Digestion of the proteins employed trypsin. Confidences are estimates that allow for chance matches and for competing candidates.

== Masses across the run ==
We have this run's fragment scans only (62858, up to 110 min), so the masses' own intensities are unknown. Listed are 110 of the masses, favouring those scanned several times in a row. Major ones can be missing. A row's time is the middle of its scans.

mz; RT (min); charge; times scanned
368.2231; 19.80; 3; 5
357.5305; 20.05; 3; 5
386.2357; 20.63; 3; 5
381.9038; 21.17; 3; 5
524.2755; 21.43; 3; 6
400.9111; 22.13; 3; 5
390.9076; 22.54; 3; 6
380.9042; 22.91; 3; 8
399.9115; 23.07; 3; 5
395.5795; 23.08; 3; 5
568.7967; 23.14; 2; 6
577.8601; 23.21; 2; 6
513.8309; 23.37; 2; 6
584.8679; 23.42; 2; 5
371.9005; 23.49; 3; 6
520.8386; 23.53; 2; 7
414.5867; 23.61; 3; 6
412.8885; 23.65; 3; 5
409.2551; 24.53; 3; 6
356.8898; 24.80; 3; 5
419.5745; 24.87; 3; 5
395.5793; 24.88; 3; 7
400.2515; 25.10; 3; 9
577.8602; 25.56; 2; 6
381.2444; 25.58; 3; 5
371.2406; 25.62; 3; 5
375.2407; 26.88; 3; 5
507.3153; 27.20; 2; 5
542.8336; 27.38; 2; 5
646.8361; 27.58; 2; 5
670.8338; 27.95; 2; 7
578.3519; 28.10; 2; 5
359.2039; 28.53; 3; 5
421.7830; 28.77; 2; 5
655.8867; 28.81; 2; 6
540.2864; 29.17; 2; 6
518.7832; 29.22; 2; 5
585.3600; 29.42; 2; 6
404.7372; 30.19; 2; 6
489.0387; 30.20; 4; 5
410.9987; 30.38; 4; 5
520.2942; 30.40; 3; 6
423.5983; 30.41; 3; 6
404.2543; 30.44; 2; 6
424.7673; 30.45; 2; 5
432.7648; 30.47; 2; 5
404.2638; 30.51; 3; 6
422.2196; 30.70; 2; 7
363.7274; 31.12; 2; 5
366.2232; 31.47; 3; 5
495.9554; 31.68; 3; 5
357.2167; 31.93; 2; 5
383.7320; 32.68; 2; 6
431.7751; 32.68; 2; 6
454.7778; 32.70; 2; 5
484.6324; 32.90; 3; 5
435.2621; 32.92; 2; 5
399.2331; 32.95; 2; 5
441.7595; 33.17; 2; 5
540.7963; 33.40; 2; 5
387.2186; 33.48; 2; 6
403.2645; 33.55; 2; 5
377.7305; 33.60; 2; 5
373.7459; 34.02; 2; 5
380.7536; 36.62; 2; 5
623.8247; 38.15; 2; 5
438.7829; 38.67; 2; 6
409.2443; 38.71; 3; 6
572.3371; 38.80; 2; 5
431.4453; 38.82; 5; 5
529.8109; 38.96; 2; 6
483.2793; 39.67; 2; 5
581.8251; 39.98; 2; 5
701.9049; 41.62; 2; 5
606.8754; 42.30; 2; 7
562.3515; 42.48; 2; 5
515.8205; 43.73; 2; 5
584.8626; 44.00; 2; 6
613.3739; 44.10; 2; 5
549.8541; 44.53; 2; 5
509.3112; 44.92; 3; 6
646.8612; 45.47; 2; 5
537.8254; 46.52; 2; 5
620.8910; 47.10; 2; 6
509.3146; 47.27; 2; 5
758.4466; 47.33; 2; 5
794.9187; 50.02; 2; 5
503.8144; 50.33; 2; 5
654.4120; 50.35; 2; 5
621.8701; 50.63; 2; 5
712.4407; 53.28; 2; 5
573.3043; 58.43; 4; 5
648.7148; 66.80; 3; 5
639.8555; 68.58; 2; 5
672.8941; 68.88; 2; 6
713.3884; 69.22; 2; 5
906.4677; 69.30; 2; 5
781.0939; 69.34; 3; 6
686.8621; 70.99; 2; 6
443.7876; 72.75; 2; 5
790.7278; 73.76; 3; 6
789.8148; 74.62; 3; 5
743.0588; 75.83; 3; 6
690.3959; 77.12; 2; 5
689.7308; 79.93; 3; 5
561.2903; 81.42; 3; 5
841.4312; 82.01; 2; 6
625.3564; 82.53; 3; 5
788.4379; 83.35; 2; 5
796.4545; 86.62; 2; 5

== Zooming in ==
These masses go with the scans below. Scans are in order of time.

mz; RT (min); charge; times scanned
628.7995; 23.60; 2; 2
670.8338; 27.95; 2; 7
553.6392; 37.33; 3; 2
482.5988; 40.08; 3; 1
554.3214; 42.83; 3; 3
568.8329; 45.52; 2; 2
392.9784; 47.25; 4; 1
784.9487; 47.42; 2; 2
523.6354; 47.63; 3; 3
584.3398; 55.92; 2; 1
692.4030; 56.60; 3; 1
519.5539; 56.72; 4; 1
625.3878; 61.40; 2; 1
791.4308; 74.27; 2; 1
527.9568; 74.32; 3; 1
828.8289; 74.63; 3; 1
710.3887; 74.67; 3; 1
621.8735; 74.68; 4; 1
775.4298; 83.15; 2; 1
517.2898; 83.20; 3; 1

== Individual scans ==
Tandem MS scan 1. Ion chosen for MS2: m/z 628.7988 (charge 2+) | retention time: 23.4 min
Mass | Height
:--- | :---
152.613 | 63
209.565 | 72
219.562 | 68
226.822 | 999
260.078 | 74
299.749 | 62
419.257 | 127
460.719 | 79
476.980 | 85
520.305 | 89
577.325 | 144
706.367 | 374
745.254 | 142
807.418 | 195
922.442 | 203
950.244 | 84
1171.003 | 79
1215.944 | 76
Peaks accounted for: 419.257 b1 | 520.305 b2 | 577.325 b3 | 706.367 b4 | 807.418 b5 | 922.442 b6
Candidate: [TMTpro]-NTGETDQST (confidence 0.90)

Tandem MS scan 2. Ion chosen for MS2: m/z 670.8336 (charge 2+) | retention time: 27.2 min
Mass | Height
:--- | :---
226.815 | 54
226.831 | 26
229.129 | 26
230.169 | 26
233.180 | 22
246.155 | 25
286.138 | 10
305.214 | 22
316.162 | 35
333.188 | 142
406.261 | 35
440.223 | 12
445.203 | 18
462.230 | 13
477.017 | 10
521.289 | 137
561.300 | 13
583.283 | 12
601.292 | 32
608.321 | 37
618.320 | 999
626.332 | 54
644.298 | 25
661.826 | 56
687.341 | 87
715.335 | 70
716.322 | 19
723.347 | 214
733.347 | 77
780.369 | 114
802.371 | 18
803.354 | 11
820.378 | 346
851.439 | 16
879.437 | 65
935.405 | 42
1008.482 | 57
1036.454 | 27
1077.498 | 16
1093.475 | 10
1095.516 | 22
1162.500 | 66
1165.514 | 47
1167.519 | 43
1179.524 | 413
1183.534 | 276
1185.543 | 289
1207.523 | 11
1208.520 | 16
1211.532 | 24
Peaks accounted for: 246.155 y2 | 333.188 y3 | 462.230 y4 | 561.300 y5 | 618.320 y6 | 733.347 y7 | 820.378 y8 | 935.405 y9 | 406.261 b1 | 521.289 b2 | 608.321 b3 | 723.347 b4 | 780.369 b5 | 879.437 b6 | 1008.482 b7 | 1095.516 b8 | 229.129 y2-NH3 | 316.162 y3-NH3 | 445.203 y4-NH3 | 601.292 y6-NH3 | 715.335 y7-H2O | 716.322 y7-NH3 | 802.371 y8-H2O | 803.354 y8-NH3 | 1077.498 b8-H2O | 851.439 a6 | 661.826 parent-H2O 2+ | 286.138 int(GVE) | 305.214 whole tag
Candidate: [TMTpro]-TDSN[Deamidated]GVESAR (confidence 0.99)

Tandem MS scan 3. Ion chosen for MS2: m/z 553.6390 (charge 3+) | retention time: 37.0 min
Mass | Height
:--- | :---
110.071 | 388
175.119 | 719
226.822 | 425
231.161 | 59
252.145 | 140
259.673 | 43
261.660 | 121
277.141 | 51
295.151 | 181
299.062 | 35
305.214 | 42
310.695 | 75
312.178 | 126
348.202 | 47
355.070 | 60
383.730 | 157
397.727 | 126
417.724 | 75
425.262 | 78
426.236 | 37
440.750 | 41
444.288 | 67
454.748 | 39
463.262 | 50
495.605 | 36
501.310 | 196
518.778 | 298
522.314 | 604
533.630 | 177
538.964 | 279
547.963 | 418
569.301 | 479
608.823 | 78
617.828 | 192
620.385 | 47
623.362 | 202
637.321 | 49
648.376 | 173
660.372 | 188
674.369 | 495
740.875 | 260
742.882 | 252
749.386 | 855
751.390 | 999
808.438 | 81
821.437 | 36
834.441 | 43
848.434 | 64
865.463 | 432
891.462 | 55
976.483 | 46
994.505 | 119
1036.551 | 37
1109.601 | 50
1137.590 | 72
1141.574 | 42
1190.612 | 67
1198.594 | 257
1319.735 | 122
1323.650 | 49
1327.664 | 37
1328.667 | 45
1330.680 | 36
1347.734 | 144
Peaks accounted for: 175.119 y1 | 312.178 y2 | 425.262 y3 | 522.314 y4 | 261.660 y4 2+ | 623.362 y5 | 808.438 y7 | 865.463 y8 | 994.505 y9 | 1141.574 y10 | 1198.594 y11 | 231.161 b1 2+ | 259.673 b2 2+ | 397.727 b4 2+ | 426.236 b5 2+ | 454.748 b6 2+ | 1036.551 b7 | 518.778 b7 2+ | 1137.590 b8 | 569.301 b8 2+ | 617.828 b9 2+ | 1347.734 b10 | 674.369 b10 2+ | 295.151 y2-NH3 | 848.434 y8-NH3 | 501.310 b2-NH3 | 648.376 b3-NH3 | 834.441 b5-NH3 | 417.724 b5-NH3 2+ | 891.462 b6-NH3 | 608.823 b9-H2O 2+ | 1109.601 a8 | 1319.735 a10 | 547.963 parent-NH3 3+ | 348.202 int(PLH) | 110.071 imm. H | 305.214 whole tag
Candidate: [TMTpro]-RGFEGGQTPLHR (confidence 0.99)

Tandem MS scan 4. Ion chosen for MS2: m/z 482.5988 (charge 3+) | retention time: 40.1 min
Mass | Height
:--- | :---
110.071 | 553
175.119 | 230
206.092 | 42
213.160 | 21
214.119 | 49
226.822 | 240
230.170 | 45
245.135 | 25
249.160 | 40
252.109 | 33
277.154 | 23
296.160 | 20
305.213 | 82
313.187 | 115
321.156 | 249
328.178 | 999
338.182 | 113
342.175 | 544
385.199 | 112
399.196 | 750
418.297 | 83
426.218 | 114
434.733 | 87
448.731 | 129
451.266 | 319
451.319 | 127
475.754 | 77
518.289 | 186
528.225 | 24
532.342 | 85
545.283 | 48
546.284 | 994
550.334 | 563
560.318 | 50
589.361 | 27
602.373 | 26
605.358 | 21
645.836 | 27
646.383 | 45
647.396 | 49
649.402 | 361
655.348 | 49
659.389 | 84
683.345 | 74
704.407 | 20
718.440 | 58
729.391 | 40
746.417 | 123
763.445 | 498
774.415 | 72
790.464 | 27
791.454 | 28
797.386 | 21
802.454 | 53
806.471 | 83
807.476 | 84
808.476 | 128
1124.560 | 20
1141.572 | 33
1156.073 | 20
Peaks accounted for: 175.119 y1 | 338.182 y2 | 451.266 y3 | 550.334 y4 | 649.402 y5 | 763.445 y6 | 546.284 b3 | 683.345 b4 | 342.175 b4 2+ | 797.386 b5 | 399.196 b5 2+ | 448.731 b6 2+ | 321.156 y2-NH3 | 746.417 y6-NH3 | 518.289 a3 | 655.348 a4 | 213.160 int(VI) | 214.119 int(NV) | 249.160 int(IY-CO) | 252.109 int(HN) | 277.154 int(IY) | 313.187 int(NVV) | 110.071 imm. H | 305.213 whole tag
Candidate: [TMTpro]-SN[Ammonia-loss]GHNVVIYR (confidence 0.70); alternatively something unlisted (confidence 0.30)

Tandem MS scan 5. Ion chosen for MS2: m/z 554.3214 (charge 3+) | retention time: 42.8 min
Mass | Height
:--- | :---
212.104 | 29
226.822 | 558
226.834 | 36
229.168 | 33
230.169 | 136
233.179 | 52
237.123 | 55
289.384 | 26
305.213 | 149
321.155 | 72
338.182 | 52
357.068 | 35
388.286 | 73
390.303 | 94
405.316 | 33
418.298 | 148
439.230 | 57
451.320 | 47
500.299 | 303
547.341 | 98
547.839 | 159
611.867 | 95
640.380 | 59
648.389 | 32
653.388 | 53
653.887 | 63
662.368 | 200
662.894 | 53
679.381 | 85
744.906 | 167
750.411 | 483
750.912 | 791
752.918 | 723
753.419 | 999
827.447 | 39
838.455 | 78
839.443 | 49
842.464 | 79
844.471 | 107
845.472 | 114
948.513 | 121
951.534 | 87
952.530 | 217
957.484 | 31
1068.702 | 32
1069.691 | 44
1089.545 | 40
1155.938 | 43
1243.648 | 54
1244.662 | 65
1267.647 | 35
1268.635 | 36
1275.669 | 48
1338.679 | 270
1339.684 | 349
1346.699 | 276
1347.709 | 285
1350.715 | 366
Peaks accounted for: 338.182 y2 | 439.230 y3 | 500.299 y5 2+ | 418.298 b1 | 547.341 b2 | 662.368 b3 | 547.839 b4 2+ | 611.867 b5 2+ | 321.155 y2-NH3 | 653.388 b6-H2O 2+ | 390.303 a1 | 305.213 whole tag | 653.887 b6-H2O 2+ isotope
Candidate: [TMTpro]-IEDK[TMTpro]QTYR (confidence 0.99)

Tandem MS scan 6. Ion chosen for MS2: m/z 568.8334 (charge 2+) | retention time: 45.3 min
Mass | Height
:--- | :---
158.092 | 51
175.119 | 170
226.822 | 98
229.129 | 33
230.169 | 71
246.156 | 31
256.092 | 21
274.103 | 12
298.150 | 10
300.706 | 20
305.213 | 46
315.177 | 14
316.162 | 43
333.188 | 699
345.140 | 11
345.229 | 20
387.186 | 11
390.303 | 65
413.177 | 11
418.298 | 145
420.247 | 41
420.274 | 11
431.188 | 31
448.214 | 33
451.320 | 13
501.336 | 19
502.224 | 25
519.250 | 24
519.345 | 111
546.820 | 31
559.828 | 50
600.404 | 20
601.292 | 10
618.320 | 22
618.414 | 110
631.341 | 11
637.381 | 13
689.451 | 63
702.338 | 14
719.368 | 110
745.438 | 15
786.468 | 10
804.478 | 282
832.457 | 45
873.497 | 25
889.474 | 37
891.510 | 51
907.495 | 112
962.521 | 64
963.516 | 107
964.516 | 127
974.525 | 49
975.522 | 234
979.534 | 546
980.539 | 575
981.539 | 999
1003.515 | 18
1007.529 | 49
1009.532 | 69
Peaks accounted for: 175.119 y1 | 246.156 y2 | 333.188 y3 | 448.214 y4 | 519.250 y5 | 618.320 y6 | 719.368 y7 | 418.298 b1 | 519.345 b2 | 618.414 b3 | 689.451 b4 | 804.478 b5 | 891.510 b6 | 158.092 y1-NH3 | 229.129 y2-NH3 | 315.177 y3-H2O | 316.162 y3-NH3 | 431.188 y4-NH3 | 502.224 y5-NH3 | 601.292 y6-NH3 | 702.338 y7-NH3 | 501.336 b2-H2O | 600.404 b3-H2O | 786.468 b5-H2O | 873.497 b6-H2O | 390.303 a1 | 559.828 parent-H2O 2+ | 256.092 int(ADS-H2O) | 274.103 int(ADS) | 345.140 int(ADSA) | 387.186 int(TVAD) | 305.213 whole tag
Candidate: [TMTpro]-LTVADSAR (confidence 0.99)

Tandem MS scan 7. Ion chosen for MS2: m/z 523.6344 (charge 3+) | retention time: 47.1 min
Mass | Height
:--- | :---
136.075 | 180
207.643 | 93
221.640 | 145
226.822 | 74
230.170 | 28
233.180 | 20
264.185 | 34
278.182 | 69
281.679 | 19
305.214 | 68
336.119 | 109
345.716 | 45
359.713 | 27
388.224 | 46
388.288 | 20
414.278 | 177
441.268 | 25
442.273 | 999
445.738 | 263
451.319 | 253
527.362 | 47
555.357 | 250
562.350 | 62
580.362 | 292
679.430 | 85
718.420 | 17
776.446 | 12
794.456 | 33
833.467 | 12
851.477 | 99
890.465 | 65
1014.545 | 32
Peaks accounted for: 451.319 y1 | 580.362 y2 | 679.430 y3 | 794.456 y4 | 851.477 y5 | 1014.545 y6 | 442.273 b1 | 221.640 b1 2+ | 555.357 b2 | 278.182 b2 2+ | 718.420 b3 | 359.713 b3 2+ | 388.224 b4 2+ | 890.465 b5 | 445.738 b5 2+ | 562.350 y2-H2O | 281.679 y2-H2O 2+ | 776.446 y4-H2O | 833.467 y5-H2O | 414.278 a1 | 527.362 a2 | 336.119 int(YGD) | 136.075 imm. Y | 305.214 whole tag
Candidate: [TMTpro]-HIYGDVEK[TMTpro] (confidence 0.99)

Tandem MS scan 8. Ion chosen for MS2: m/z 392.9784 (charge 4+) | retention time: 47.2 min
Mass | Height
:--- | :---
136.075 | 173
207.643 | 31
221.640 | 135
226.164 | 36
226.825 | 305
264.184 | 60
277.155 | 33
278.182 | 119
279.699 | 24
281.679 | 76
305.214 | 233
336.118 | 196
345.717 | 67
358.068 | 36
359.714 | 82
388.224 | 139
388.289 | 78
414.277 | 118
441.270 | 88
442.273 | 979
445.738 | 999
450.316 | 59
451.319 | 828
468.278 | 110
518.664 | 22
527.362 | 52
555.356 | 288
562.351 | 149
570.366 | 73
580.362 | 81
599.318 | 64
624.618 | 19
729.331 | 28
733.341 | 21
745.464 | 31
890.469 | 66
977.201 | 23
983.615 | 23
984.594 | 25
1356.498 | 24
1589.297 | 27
Same neutral mass as scan 7, in a different charge state and at about the same time. Shared peaks include that scan's b2, b2 2+, b3 2+, b4 2+, b5, b5 2+, y1 and y2.
Peaks accounted for: 451.319 y1 | 226.164 y1 2+ | 580.362 y2 | 442.273 b1 | 221.640 b1 2+ | 555.356 b2 | 278.182 b2 2+ | 359.714 b3 2+ | 388.224 b4 2+ | 890.469 b5 | 445.738 b5 2+ | 562.351 y2-H2O | 281.679 y2-H2O 2+ | 414.277 a1 | 527.362 a2 | 277.155 int(IY) | 336.118 int(YGD) | 136.075 imm. Y | 305.214 whole tag
Candidate: [TMTpro]-HIYGDVEK[TMTpro] (confidence 0.99)

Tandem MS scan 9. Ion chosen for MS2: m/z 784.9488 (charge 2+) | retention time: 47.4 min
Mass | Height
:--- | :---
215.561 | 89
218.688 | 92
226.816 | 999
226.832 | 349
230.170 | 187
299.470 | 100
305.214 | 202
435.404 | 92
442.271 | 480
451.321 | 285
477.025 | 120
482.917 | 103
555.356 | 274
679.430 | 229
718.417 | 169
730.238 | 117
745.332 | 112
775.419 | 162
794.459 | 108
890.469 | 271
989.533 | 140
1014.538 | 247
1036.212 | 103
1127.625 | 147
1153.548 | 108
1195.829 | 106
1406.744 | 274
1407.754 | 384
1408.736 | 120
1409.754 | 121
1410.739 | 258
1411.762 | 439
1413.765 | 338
Same neutral mass as scan 8, in a different charge state and at about the same time. The peaks in common include that scan's b1, b2, b5 and y1.
Peaks accounted for: 451.321 y1 | 679.430 y3 | 794.459 y4 | 1014.538 y6 | 1127.625 y7 | 442.271 b1 | 555.356 b2 | 718.417 b3 | 890.469 b5 | 989.533 b6 | 305.214 whole tag
Candidate: [TMTpro]-HIYGDVEK[TMTpro] (confidence 0.99)

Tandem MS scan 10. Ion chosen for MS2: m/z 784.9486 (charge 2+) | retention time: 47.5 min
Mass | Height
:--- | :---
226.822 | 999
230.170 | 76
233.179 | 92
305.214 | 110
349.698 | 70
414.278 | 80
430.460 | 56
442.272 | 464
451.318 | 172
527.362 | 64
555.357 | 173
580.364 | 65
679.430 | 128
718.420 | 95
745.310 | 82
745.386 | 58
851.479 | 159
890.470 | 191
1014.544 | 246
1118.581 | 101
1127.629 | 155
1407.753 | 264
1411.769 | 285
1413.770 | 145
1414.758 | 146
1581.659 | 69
The same precursor as scan 9 and at about the same time. Shared peaks include that scan's b1, b2, b3, b5, y1, y3, y6 and y7.
Peaks accounted for: 451.318 y1 | 580.364 y2 | 679.430 y3 | 851.479 y5 | 1014.544 y6 | 1127.629 y7 | 442.272 b1 | 555.357 b2 | 718.420 b3 | 890.470 b5 | 1118.581 b7 | 414.278 a1 | 527.362 a2 | 305.214 whole tag
Candidate: [TMTpro]-HIYGDVEK[TMTpro] (confidence 0.99)

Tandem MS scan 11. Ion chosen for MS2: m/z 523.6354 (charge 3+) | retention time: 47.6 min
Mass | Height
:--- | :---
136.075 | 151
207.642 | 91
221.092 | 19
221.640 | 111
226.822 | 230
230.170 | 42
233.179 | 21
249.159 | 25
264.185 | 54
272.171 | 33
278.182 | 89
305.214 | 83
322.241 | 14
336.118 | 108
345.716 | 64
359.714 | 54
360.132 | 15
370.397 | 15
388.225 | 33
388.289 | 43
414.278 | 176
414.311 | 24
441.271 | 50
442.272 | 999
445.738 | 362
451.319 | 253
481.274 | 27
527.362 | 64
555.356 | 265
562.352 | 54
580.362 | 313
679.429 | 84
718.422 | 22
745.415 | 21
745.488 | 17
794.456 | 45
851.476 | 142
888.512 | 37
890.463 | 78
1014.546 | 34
Same neutral mass as scan 8, in a different charge state and at about the same time. Recurring here: scan 8's b2, b2 2+, b3 2+, b4 2+, b5, b5 2+, y1 and y2.
Peaks accounted for: 451.319 y1 | 580.362 y2 | 679.429 y3 | 794.456 y4 | 851.476 y5 | 1014.546 y6 | 442.272 b1 | 221.640 b1 2+ | 555.356 b2 | 278.182 b2 2+ | 718.422 b3 | 359.714 b3 2+ | 388.225 b4 2+ | 890.463 b5 | 445.738 b5 2+ | 562.352 y2-H2O | 414.278 a1 | 527.362 a2 | 221.092 int(YG) | 336.118 int(YGD) | 136.075 imm. Y | 305.214 whole tag
Candidate: [TMTpro]-HIYGDVEK[TMTpro] (confidence 0.99)

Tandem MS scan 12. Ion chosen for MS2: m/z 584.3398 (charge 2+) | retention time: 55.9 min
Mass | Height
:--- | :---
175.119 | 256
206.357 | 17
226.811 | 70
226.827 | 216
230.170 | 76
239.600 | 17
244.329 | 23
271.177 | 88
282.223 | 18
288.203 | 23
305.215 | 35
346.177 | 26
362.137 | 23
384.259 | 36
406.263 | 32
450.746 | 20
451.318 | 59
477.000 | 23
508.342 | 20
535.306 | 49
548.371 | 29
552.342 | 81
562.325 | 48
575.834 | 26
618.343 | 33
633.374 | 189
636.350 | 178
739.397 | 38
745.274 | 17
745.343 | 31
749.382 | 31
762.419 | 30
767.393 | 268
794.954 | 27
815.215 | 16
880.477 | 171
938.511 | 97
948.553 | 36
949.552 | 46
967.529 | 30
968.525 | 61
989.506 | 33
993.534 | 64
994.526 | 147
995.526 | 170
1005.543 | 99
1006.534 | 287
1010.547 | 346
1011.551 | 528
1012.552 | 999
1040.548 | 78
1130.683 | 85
Peaks accounted for: 175.119 y1 | 288.203 y2 | 633.374 y5 | 762.419 y6 | 406.263 b1 | 535.306 b2 | 636.350 b3 | 767.393 b4 | 880.477 b5 | 271.177 y2-NH3 | 384.259 y3-NH3 | 618.343 b3-H2O | 749.382 b4-H2O | 739.397 a4 | 346.177 int(TMI) | 362.137 int(ETM) | 305.215 whole tag
Candidate: [TMTpro]-TETMILR (confidence 0.99)

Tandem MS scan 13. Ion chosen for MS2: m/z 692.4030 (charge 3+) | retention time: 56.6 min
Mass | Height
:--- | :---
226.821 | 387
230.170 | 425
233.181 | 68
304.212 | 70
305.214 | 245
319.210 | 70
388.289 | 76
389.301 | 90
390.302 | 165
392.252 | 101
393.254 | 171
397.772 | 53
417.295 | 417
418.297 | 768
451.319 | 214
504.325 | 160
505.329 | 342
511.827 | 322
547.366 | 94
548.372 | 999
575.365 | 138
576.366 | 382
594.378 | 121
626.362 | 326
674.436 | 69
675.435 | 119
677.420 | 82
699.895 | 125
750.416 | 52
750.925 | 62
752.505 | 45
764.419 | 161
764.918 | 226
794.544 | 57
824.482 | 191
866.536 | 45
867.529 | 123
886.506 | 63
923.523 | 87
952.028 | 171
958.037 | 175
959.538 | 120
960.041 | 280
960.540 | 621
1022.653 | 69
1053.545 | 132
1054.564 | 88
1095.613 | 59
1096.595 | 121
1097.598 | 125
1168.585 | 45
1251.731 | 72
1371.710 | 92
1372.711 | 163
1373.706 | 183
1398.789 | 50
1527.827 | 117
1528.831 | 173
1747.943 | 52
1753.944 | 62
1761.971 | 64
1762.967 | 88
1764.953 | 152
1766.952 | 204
Peaks accounted for: 451.319 y1 | 548.372 y2 | 677.420 y3 | 824.482 y4 | 1053.545 y6 | 1168.585 y7 | 794.544 b2 | 397.772 b2 2+ | 1022.653 b4 | 511.827 b4 2+ | 1251.731 b6 | 626.362 b6 2+ | 1398.789 b7 | 699.895 b7 2+ | 1527.827 b8 | 764.419 b8 2+ | 305.214 whole tag | 764.918 b8 2+ isotope | 1528.831 b8 isotope
Candidate: [TMTpro]-GK[TMTpro]IDNDFEPK[TMTpro] (confidence 0.99)

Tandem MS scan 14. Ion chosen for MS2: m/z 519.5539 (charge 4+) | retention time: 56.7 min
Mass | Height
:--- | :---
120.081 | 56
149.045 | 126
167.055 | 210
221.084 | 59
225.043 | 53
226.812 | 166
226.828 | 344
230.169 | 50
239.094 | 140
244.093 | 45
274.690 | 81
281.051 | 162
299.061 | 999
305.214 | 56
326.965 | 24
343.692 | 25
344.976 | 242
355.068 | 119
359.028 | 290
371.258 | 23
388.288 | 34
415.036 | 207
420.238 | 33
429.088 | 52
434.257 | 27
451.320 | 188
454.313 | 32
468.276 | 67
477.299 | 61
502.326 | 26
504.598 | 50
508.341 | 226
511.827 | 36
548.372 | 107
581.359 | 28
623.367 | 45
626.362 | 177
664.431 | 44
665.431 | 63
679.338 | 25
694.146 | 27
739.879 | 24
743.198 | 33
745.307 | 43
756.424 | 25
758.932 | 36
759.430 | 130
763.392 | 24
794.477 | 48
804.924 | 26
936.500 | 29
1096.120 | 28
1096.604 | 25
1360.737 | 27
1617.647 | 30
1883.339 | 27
The same neutral mass as scan 13, at another charge and at about the same time. The peaks in common include scan 13's b4 2+, b6 2+, y1 and y2.
Peaks accounted for: 451.320 y1 | 548.372 y2 | 274.690 y2 2+ | 454.313 b3 2+ | 511.827 b4 2+ | 626.362 b6 2+ | 120.081 imm. F | 305.214 whole tag
Candidate: [TMTpro]-GK[TMTpro]IDNDFEPK[TMTpro] (confidence 0.90)

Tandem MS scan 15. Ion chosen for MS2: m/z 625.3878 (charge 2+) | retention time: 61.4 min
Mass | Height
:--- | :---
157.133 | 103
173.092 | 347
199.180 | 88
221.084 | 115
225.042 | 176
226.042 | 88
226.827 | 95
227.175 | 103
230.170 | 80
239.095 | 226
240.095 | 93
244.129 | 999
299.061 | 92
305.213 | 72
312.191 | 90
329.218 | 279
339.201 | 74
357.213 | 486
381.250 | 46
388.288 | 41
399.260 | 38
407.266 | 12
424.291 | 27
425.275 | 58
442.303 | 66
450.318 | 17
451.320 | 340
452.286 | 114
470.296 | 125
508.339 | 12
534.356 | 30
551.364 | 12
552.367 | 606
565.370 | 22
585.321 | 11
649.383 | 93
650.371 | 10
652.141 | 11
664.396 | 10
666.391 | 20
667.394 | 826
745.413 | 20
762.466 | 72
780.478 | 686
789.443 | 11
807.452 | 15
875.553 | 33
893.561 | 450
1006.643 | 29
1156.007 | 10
Peaks accounted for: 451.320 y1 | 552.367 y2 | 667.394 y3 | 780.478 y4 | 893.561 y5 | 1006.643 y6 | 173.092 b2 | 244.129 b3 | 357.213 b4 | 470.296 b5 | 534.356 y2-H2O | 649.383 y3-H2O | 650.371 y3-NH3 | 762.466 y4-H2O | 875.553 y5-H2O | 339.201 b4-H2O | 452.286 b5-H2O | 565.370 b6-H2O | 329.218 a4 | 442.303 a5 | 199.180 int(IL-CO) | 227.175 int(IL) | 305.213 whole tag
Candidate: TAAILLDTK[TMTpro] (confidence 0.99)

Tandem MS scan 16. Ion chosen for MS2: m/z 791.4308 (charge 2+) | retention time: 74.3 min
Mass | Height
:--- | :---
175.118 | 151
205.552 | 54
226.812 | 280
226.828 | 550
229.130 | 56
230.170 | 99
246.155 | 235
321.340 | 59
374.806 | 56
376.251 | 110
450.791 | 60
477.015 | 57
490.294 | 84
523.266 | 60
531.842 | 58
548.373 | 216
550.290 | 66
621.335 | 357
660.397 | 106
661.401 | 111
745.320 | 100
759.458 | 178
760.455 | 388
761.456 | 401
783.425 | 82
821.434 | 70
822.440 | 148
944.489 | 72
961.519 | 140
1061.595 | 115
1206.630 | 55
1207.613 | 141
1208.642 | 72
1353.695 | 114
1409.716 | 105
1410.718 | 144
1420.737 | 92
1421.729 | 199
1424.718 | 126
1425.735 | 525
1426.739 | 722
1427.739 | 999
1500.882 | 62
Peaks accounted for: 175.118 y1 | 246.155 y2 | 621.335 y5 | 376.251 b1 | 490.294 b2 | 660.397 b4 | 759.458 b5 | 961.519 b7 | 229.130 y2-NH3 | 944.489 b7-NH3
Candidate: [TMTpro]-ANGLVSDVFEAR (confidence 0.99)

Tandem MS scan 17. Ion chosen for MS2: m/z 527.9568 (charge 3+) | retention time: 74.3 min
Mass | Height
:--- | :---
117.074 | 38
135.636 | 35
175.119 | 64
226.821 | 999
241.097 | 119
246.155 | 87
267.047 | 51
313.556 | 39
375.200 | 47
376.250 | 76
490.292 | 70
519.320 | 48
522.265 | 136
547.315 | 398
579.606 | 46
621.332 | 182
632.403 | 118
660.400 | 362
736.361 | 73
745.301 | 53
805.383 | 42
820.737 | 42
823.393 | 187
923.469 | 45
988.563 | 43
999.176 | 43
The same neutral mass as scan 16, at another charge and at about the same time. The peaks in common include that scan's b1, b2, b4, y1, y2 and y5.
Peaks accounted for: 175.119 y1 | 246.155 y2 | 375.200 y3 | 522.265 y4 | 621.332 y5 | 736.361 y6 | 823.393 y7 | 376.250 b1 | 490.292 b2 | 547.315 b3 | 660.400 b4 | 805.383 y7-H2O | 519.320 a3 | 632.403 a4
Candidate: [TMTpro]-ANGLVSDVFEAR (confidence 0.99)

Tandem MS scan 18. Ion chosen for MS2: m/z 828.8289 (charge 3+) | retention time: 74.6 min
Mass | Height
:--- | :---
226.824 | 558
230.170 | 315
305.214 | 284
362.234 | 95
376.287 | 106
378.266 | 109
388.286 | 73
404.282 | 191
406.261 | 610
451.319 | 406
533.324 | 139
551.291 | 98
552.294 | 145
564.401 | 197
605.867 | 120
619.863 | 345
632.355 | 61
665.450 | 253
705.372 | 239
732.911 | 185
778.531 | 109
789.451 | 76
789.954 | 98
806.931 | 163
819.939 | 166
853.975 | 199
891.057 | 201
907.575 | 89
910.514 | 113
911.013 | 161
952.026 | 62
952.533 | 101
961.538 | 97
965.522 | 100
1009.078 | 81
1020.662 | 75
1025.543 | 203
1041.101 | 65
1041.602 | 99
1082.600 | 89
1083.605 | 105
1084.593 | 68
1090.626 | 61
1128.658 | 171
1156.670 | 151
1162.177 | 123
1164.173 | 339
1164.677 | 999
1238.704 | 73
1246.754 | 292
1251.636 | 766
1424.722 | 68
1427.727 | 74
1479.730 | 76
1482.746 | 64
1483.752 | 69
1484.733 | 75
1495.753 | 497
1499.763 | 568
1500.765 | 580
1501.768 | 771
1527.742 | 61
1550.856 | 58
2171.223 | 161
Peaks accounted for: 451.319 y1 | 564.401 y2 | 665.450 y3 | 778.531 y4 | 907.575 y5 | 1020.662 y6 | 1246.754 y8 | 1041.101 y13 2+ | 404.282 b1 | 533.324 b2 | 705.372 b4 | 619.863 b6 2+ | 732.911 b8 2+ | 789.451 b9 2+ | 853.975 b10 2+ | 910.514 b11 2+ | 952.026 b12-H2O 2+ | 952.533 b12-NH3 2+ | 376.287 a1 | 305.214 whole tag | 789.954 b9 2+ isotope | 911.013 b11 2+ isotope | 1041.602 y13 2+ isotope
Candidate: [TMTpro]-VEGDTK[TMTpro]PELELTLK[TMTpro] (confidence 0.99)

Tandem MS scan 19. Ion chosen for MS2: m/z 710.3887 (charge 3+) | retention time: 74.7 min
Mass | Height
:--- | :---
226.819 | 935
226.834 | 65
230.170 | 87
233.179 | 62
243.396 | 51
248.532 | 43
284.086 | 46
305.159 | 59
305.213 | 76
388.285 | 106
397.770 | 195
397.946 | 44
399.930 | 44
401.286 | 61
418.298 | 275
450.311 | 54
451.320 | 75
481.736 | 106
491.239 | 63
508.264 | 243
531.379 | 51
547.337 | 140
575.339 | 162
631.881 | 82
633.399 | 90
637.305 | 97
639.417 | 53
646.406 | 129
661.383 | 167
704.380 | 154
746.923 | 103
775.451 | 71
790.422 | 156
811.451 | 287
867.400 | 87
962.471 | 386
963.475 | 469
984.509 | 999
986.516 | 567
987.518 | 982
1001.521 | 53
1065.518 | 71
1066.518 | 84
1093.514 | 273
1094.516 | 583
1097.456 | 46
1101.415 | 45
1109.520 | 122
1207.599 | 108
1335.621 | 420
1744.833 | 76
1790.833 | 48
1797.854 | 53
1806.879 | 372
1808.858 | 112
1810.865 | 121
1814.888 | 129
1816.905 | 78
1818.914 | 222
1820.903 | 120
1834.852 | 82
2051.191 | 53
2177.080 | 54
Peaks accounted for: 508.264 y3 | 637.305 y4 | 867.400 y6 | 1109.520 y8 | 1335.621 y10 | 397.770 b2 2+ | 575.339 b5 2+ | 631.881 b6 2+ | 746.923 b8 2+ | 811.451 b9 2+ | 305.159 y2-NH3 | 491.239 y3-NH3 | 962.471 y7-H2O | 481.736 y7-H2O 2+ | 704.380 parent-H2O 3+ | 305.213 whole tag | 963.475 y7-H2O isotope
Candidate: [TMTpro]-GK[TMTpro]PEEITEEWFR (confidence 0.99)

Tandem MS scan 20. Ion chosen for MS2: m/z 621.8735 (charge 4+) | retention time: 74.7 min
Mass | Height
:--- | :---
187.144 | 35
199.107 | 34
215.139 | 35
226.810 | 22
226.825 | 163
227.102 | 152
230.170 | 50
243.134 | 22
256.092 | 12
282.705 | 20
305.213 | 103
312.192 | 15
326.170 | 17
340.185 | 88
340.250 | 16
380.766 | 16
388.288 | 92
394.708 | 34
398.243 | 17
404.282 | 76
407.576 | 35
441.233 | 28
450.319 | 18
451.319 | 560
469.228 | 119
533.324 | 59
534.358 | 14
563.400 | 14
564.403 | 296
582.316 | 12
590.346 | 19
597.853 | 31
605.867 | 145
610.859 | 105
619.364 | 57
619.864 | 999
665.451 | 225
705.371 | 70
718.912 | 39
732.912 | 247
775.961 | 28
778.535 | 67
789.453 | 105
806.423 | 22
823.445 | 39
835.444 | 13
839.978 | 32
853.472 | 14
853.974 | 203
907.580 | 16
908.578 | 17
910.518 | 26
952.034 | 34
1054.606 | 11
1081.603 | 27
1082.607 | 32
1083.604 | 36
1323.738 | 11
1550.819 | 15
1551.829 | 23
Same neutral mass as scan 18, at another charge and at about the same time. Shared peaks include scan 18's b9 2+, b10 2+, b11 2+, y1, y2, y3, y4 and y5.
Peaks accounted for: 451.319 y1 | 564.403 y2 | 282.705 y2 2+ | 665.451 y3 | 778.535 y4 | 907.580 y5 | 404.282 b1 | 533.324 b2 | 590.346 b3 | 705.371 b4 | 806.423 b5 | 619.864 b6 2+ | 732.912 b8 2+ | 789.453 b9 2+ | 853.974 b10 2+ | 910.518 b11 2+ | 380.766 y4-H2O 2+ | 610.859 b6-H2O 2+ | 952.034 b12-H2O 2+ | 187.144 int(LT-CO) | 199.107 int(PE-CO) | 215.139 int(LT) | 227.102 int(PE) | 243.134 int(EL) | 340.185 int(PEL) | 469.228 int(PELE) | 534.358 int(TK[TMTpro]) | 582.316 int(PELEL) | 305.213 whole tag | 908.578 y5 isotope
Candidate: [TMTpro]-VEGDTK[TMTpro]PELELTLK[TMTpro] (confidence 0.99)

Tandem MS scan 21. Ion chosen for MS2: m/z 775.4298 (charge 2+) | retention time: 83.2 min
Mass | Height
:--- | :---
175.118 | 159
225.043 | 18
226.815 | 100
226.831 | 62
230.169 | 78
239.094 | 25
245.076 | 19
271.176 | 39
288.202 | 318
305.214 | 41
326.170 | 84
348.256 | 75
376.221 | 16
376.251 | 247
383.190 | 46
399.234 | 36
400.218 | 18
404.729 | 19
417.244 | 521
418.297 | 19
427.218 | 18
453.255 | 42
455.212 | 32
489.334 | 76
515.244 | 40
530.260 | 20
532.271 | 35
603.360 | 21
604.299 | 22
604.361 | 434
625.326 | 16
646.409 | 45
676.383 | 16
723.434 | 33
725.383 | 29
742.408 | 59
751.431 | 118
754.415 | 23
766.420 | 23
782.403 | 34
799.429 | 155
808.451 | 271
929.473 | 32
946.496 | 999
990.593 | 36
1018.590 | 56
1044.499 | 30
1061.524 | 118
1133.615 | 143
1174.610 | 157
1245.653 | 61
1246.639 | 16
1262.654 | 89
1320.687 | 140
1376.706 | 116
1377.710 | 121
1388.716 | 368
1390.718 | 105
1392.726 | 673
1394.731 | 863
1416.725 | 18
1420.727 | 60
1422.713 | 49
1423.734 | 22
Peaks accounted for: 175.118 y1 | 288.202 y2 | 417.244 y3 | 532.271 y4 | 742.408 y6 | 799.429 y7 | 400.218 y7 2+ | 946.496 y8 | 1061.524 y9 | 1174.610 y10 | 376.251 b1 | 489.334 b2 | 604.361 b3 | 751.431 b4 | 808.451 b5 | 1018.590 b7 | 1133.615 b8 | 1262.654 b9 | 271.176 y2-NH3 | 399.234 y3-H2O | 515.244 y4-NH3 | 725.383 y6-NH3 | 782.403 y7-NH3 | 929.473 y8-NH3 | 1044.499 y9-NH3 | 348.256 a1 | 723.434 a4 | 990.593 a7 | 766.420 parent-H2O 2+ | 245.076 int(DE) | 326.170 int(PID) | 383.190 int(GPID) | 455.212 int(PIDE) | 305.214 whole tag
Candidate: [TMTpro]-ALDFGPIDELR (confidence 0.99)

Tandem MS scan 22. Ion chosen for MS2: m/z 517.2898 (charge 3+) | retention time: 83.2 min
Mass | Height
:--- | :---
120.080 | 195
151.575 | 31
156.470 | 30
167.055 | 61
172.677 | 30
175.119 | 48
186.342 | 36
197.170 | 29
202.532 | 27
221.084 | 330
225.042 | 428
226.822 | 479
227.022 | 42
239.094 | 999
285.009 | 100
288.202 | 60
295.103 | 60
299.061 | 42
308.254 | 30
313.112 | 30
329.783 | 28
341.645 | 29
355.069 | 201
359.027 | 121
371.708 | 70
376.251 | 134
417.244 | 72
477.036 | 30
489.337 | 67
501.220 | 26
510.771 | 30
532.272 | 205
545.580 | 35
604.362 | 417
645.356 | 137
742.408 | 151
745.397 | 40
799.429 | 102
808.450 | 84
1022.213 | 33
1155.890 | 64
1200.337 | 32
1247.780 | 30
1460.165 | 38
Same neutral mass as scan 21, in a different charge state and at about the same time. Recurring here: scan 21's b3, b5, y1, y2, y3, y4, y6 and y7.
Peaks accounted for: 175.119 y1 | 288.202 y2 | 417.244 y3 | 532.272 y4 | 645.356 y5 | 742.408 y6 | 371.708 y6 2+ | 799.429 y7 | 376.251 b1 | 489.337 b2 | 604.362 b3 | 808.450 b5 | 120.080 imm. F
Candidate: [TMTpro]-ALDFGPIDELR (confidence 0.99)

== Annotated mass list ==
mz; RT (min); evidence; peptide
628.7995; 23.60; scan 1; [TMTpro]-NTGETDQST
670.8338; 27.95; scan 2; [TMTpro]-TDSN[Deamidated]GVESAR
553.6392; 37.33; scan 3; [TMTpro]-RGFEGGQTPLHR
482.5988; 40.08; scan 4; [TMTpro]-SN[Ammonia-loss]GHNVVIYR (uncertain)
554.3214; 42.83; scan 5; [TMTpro]-IEDK[TMTpro]QTYR
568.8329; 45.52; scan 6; [TMTpro]-LTVADSAR
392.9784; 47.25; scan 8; [TMTpro]-HIYGDVEK[TMTpro]
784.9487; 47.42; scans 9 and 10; [TMTpro]-HIYGDVEK[TMTpro]
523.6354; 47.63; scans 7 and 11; [TMTpro]-HIYGDVEK[TMTpro]
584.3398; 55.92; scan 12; [TMTpro]-TETMILR
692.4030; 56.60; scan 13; [TMTpro]-GK[TMTpro]IDNDFEPK[TMTpro]
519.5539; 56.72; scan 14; [TMTpro]-GK[TMTpro]IDNDFEPK[TMTpro]
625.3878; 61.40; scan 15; TAAILLDTK[TMTpro]
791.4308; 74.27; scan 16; [TMTpro]-ANGLVSDVFEAR
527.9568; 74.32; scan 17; [TMTpro]-ANGLVSDVFEAR
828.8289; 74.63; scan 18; [TMTpro]-VEGDTK[TMTpro]PELELTLK[TMTpro]
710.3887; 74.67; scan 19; [TMTpro]-GK[TMTpro]PEEITEEWFR
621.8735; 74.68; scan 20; [TMTpro]-VEGDTK[TMTpro]PELELTLK[TMTpro]
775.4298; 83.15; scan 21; [TMTpro]-ALDFGPIDELR
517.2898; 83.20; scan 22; [TMTpro]-ALDFGPIDELR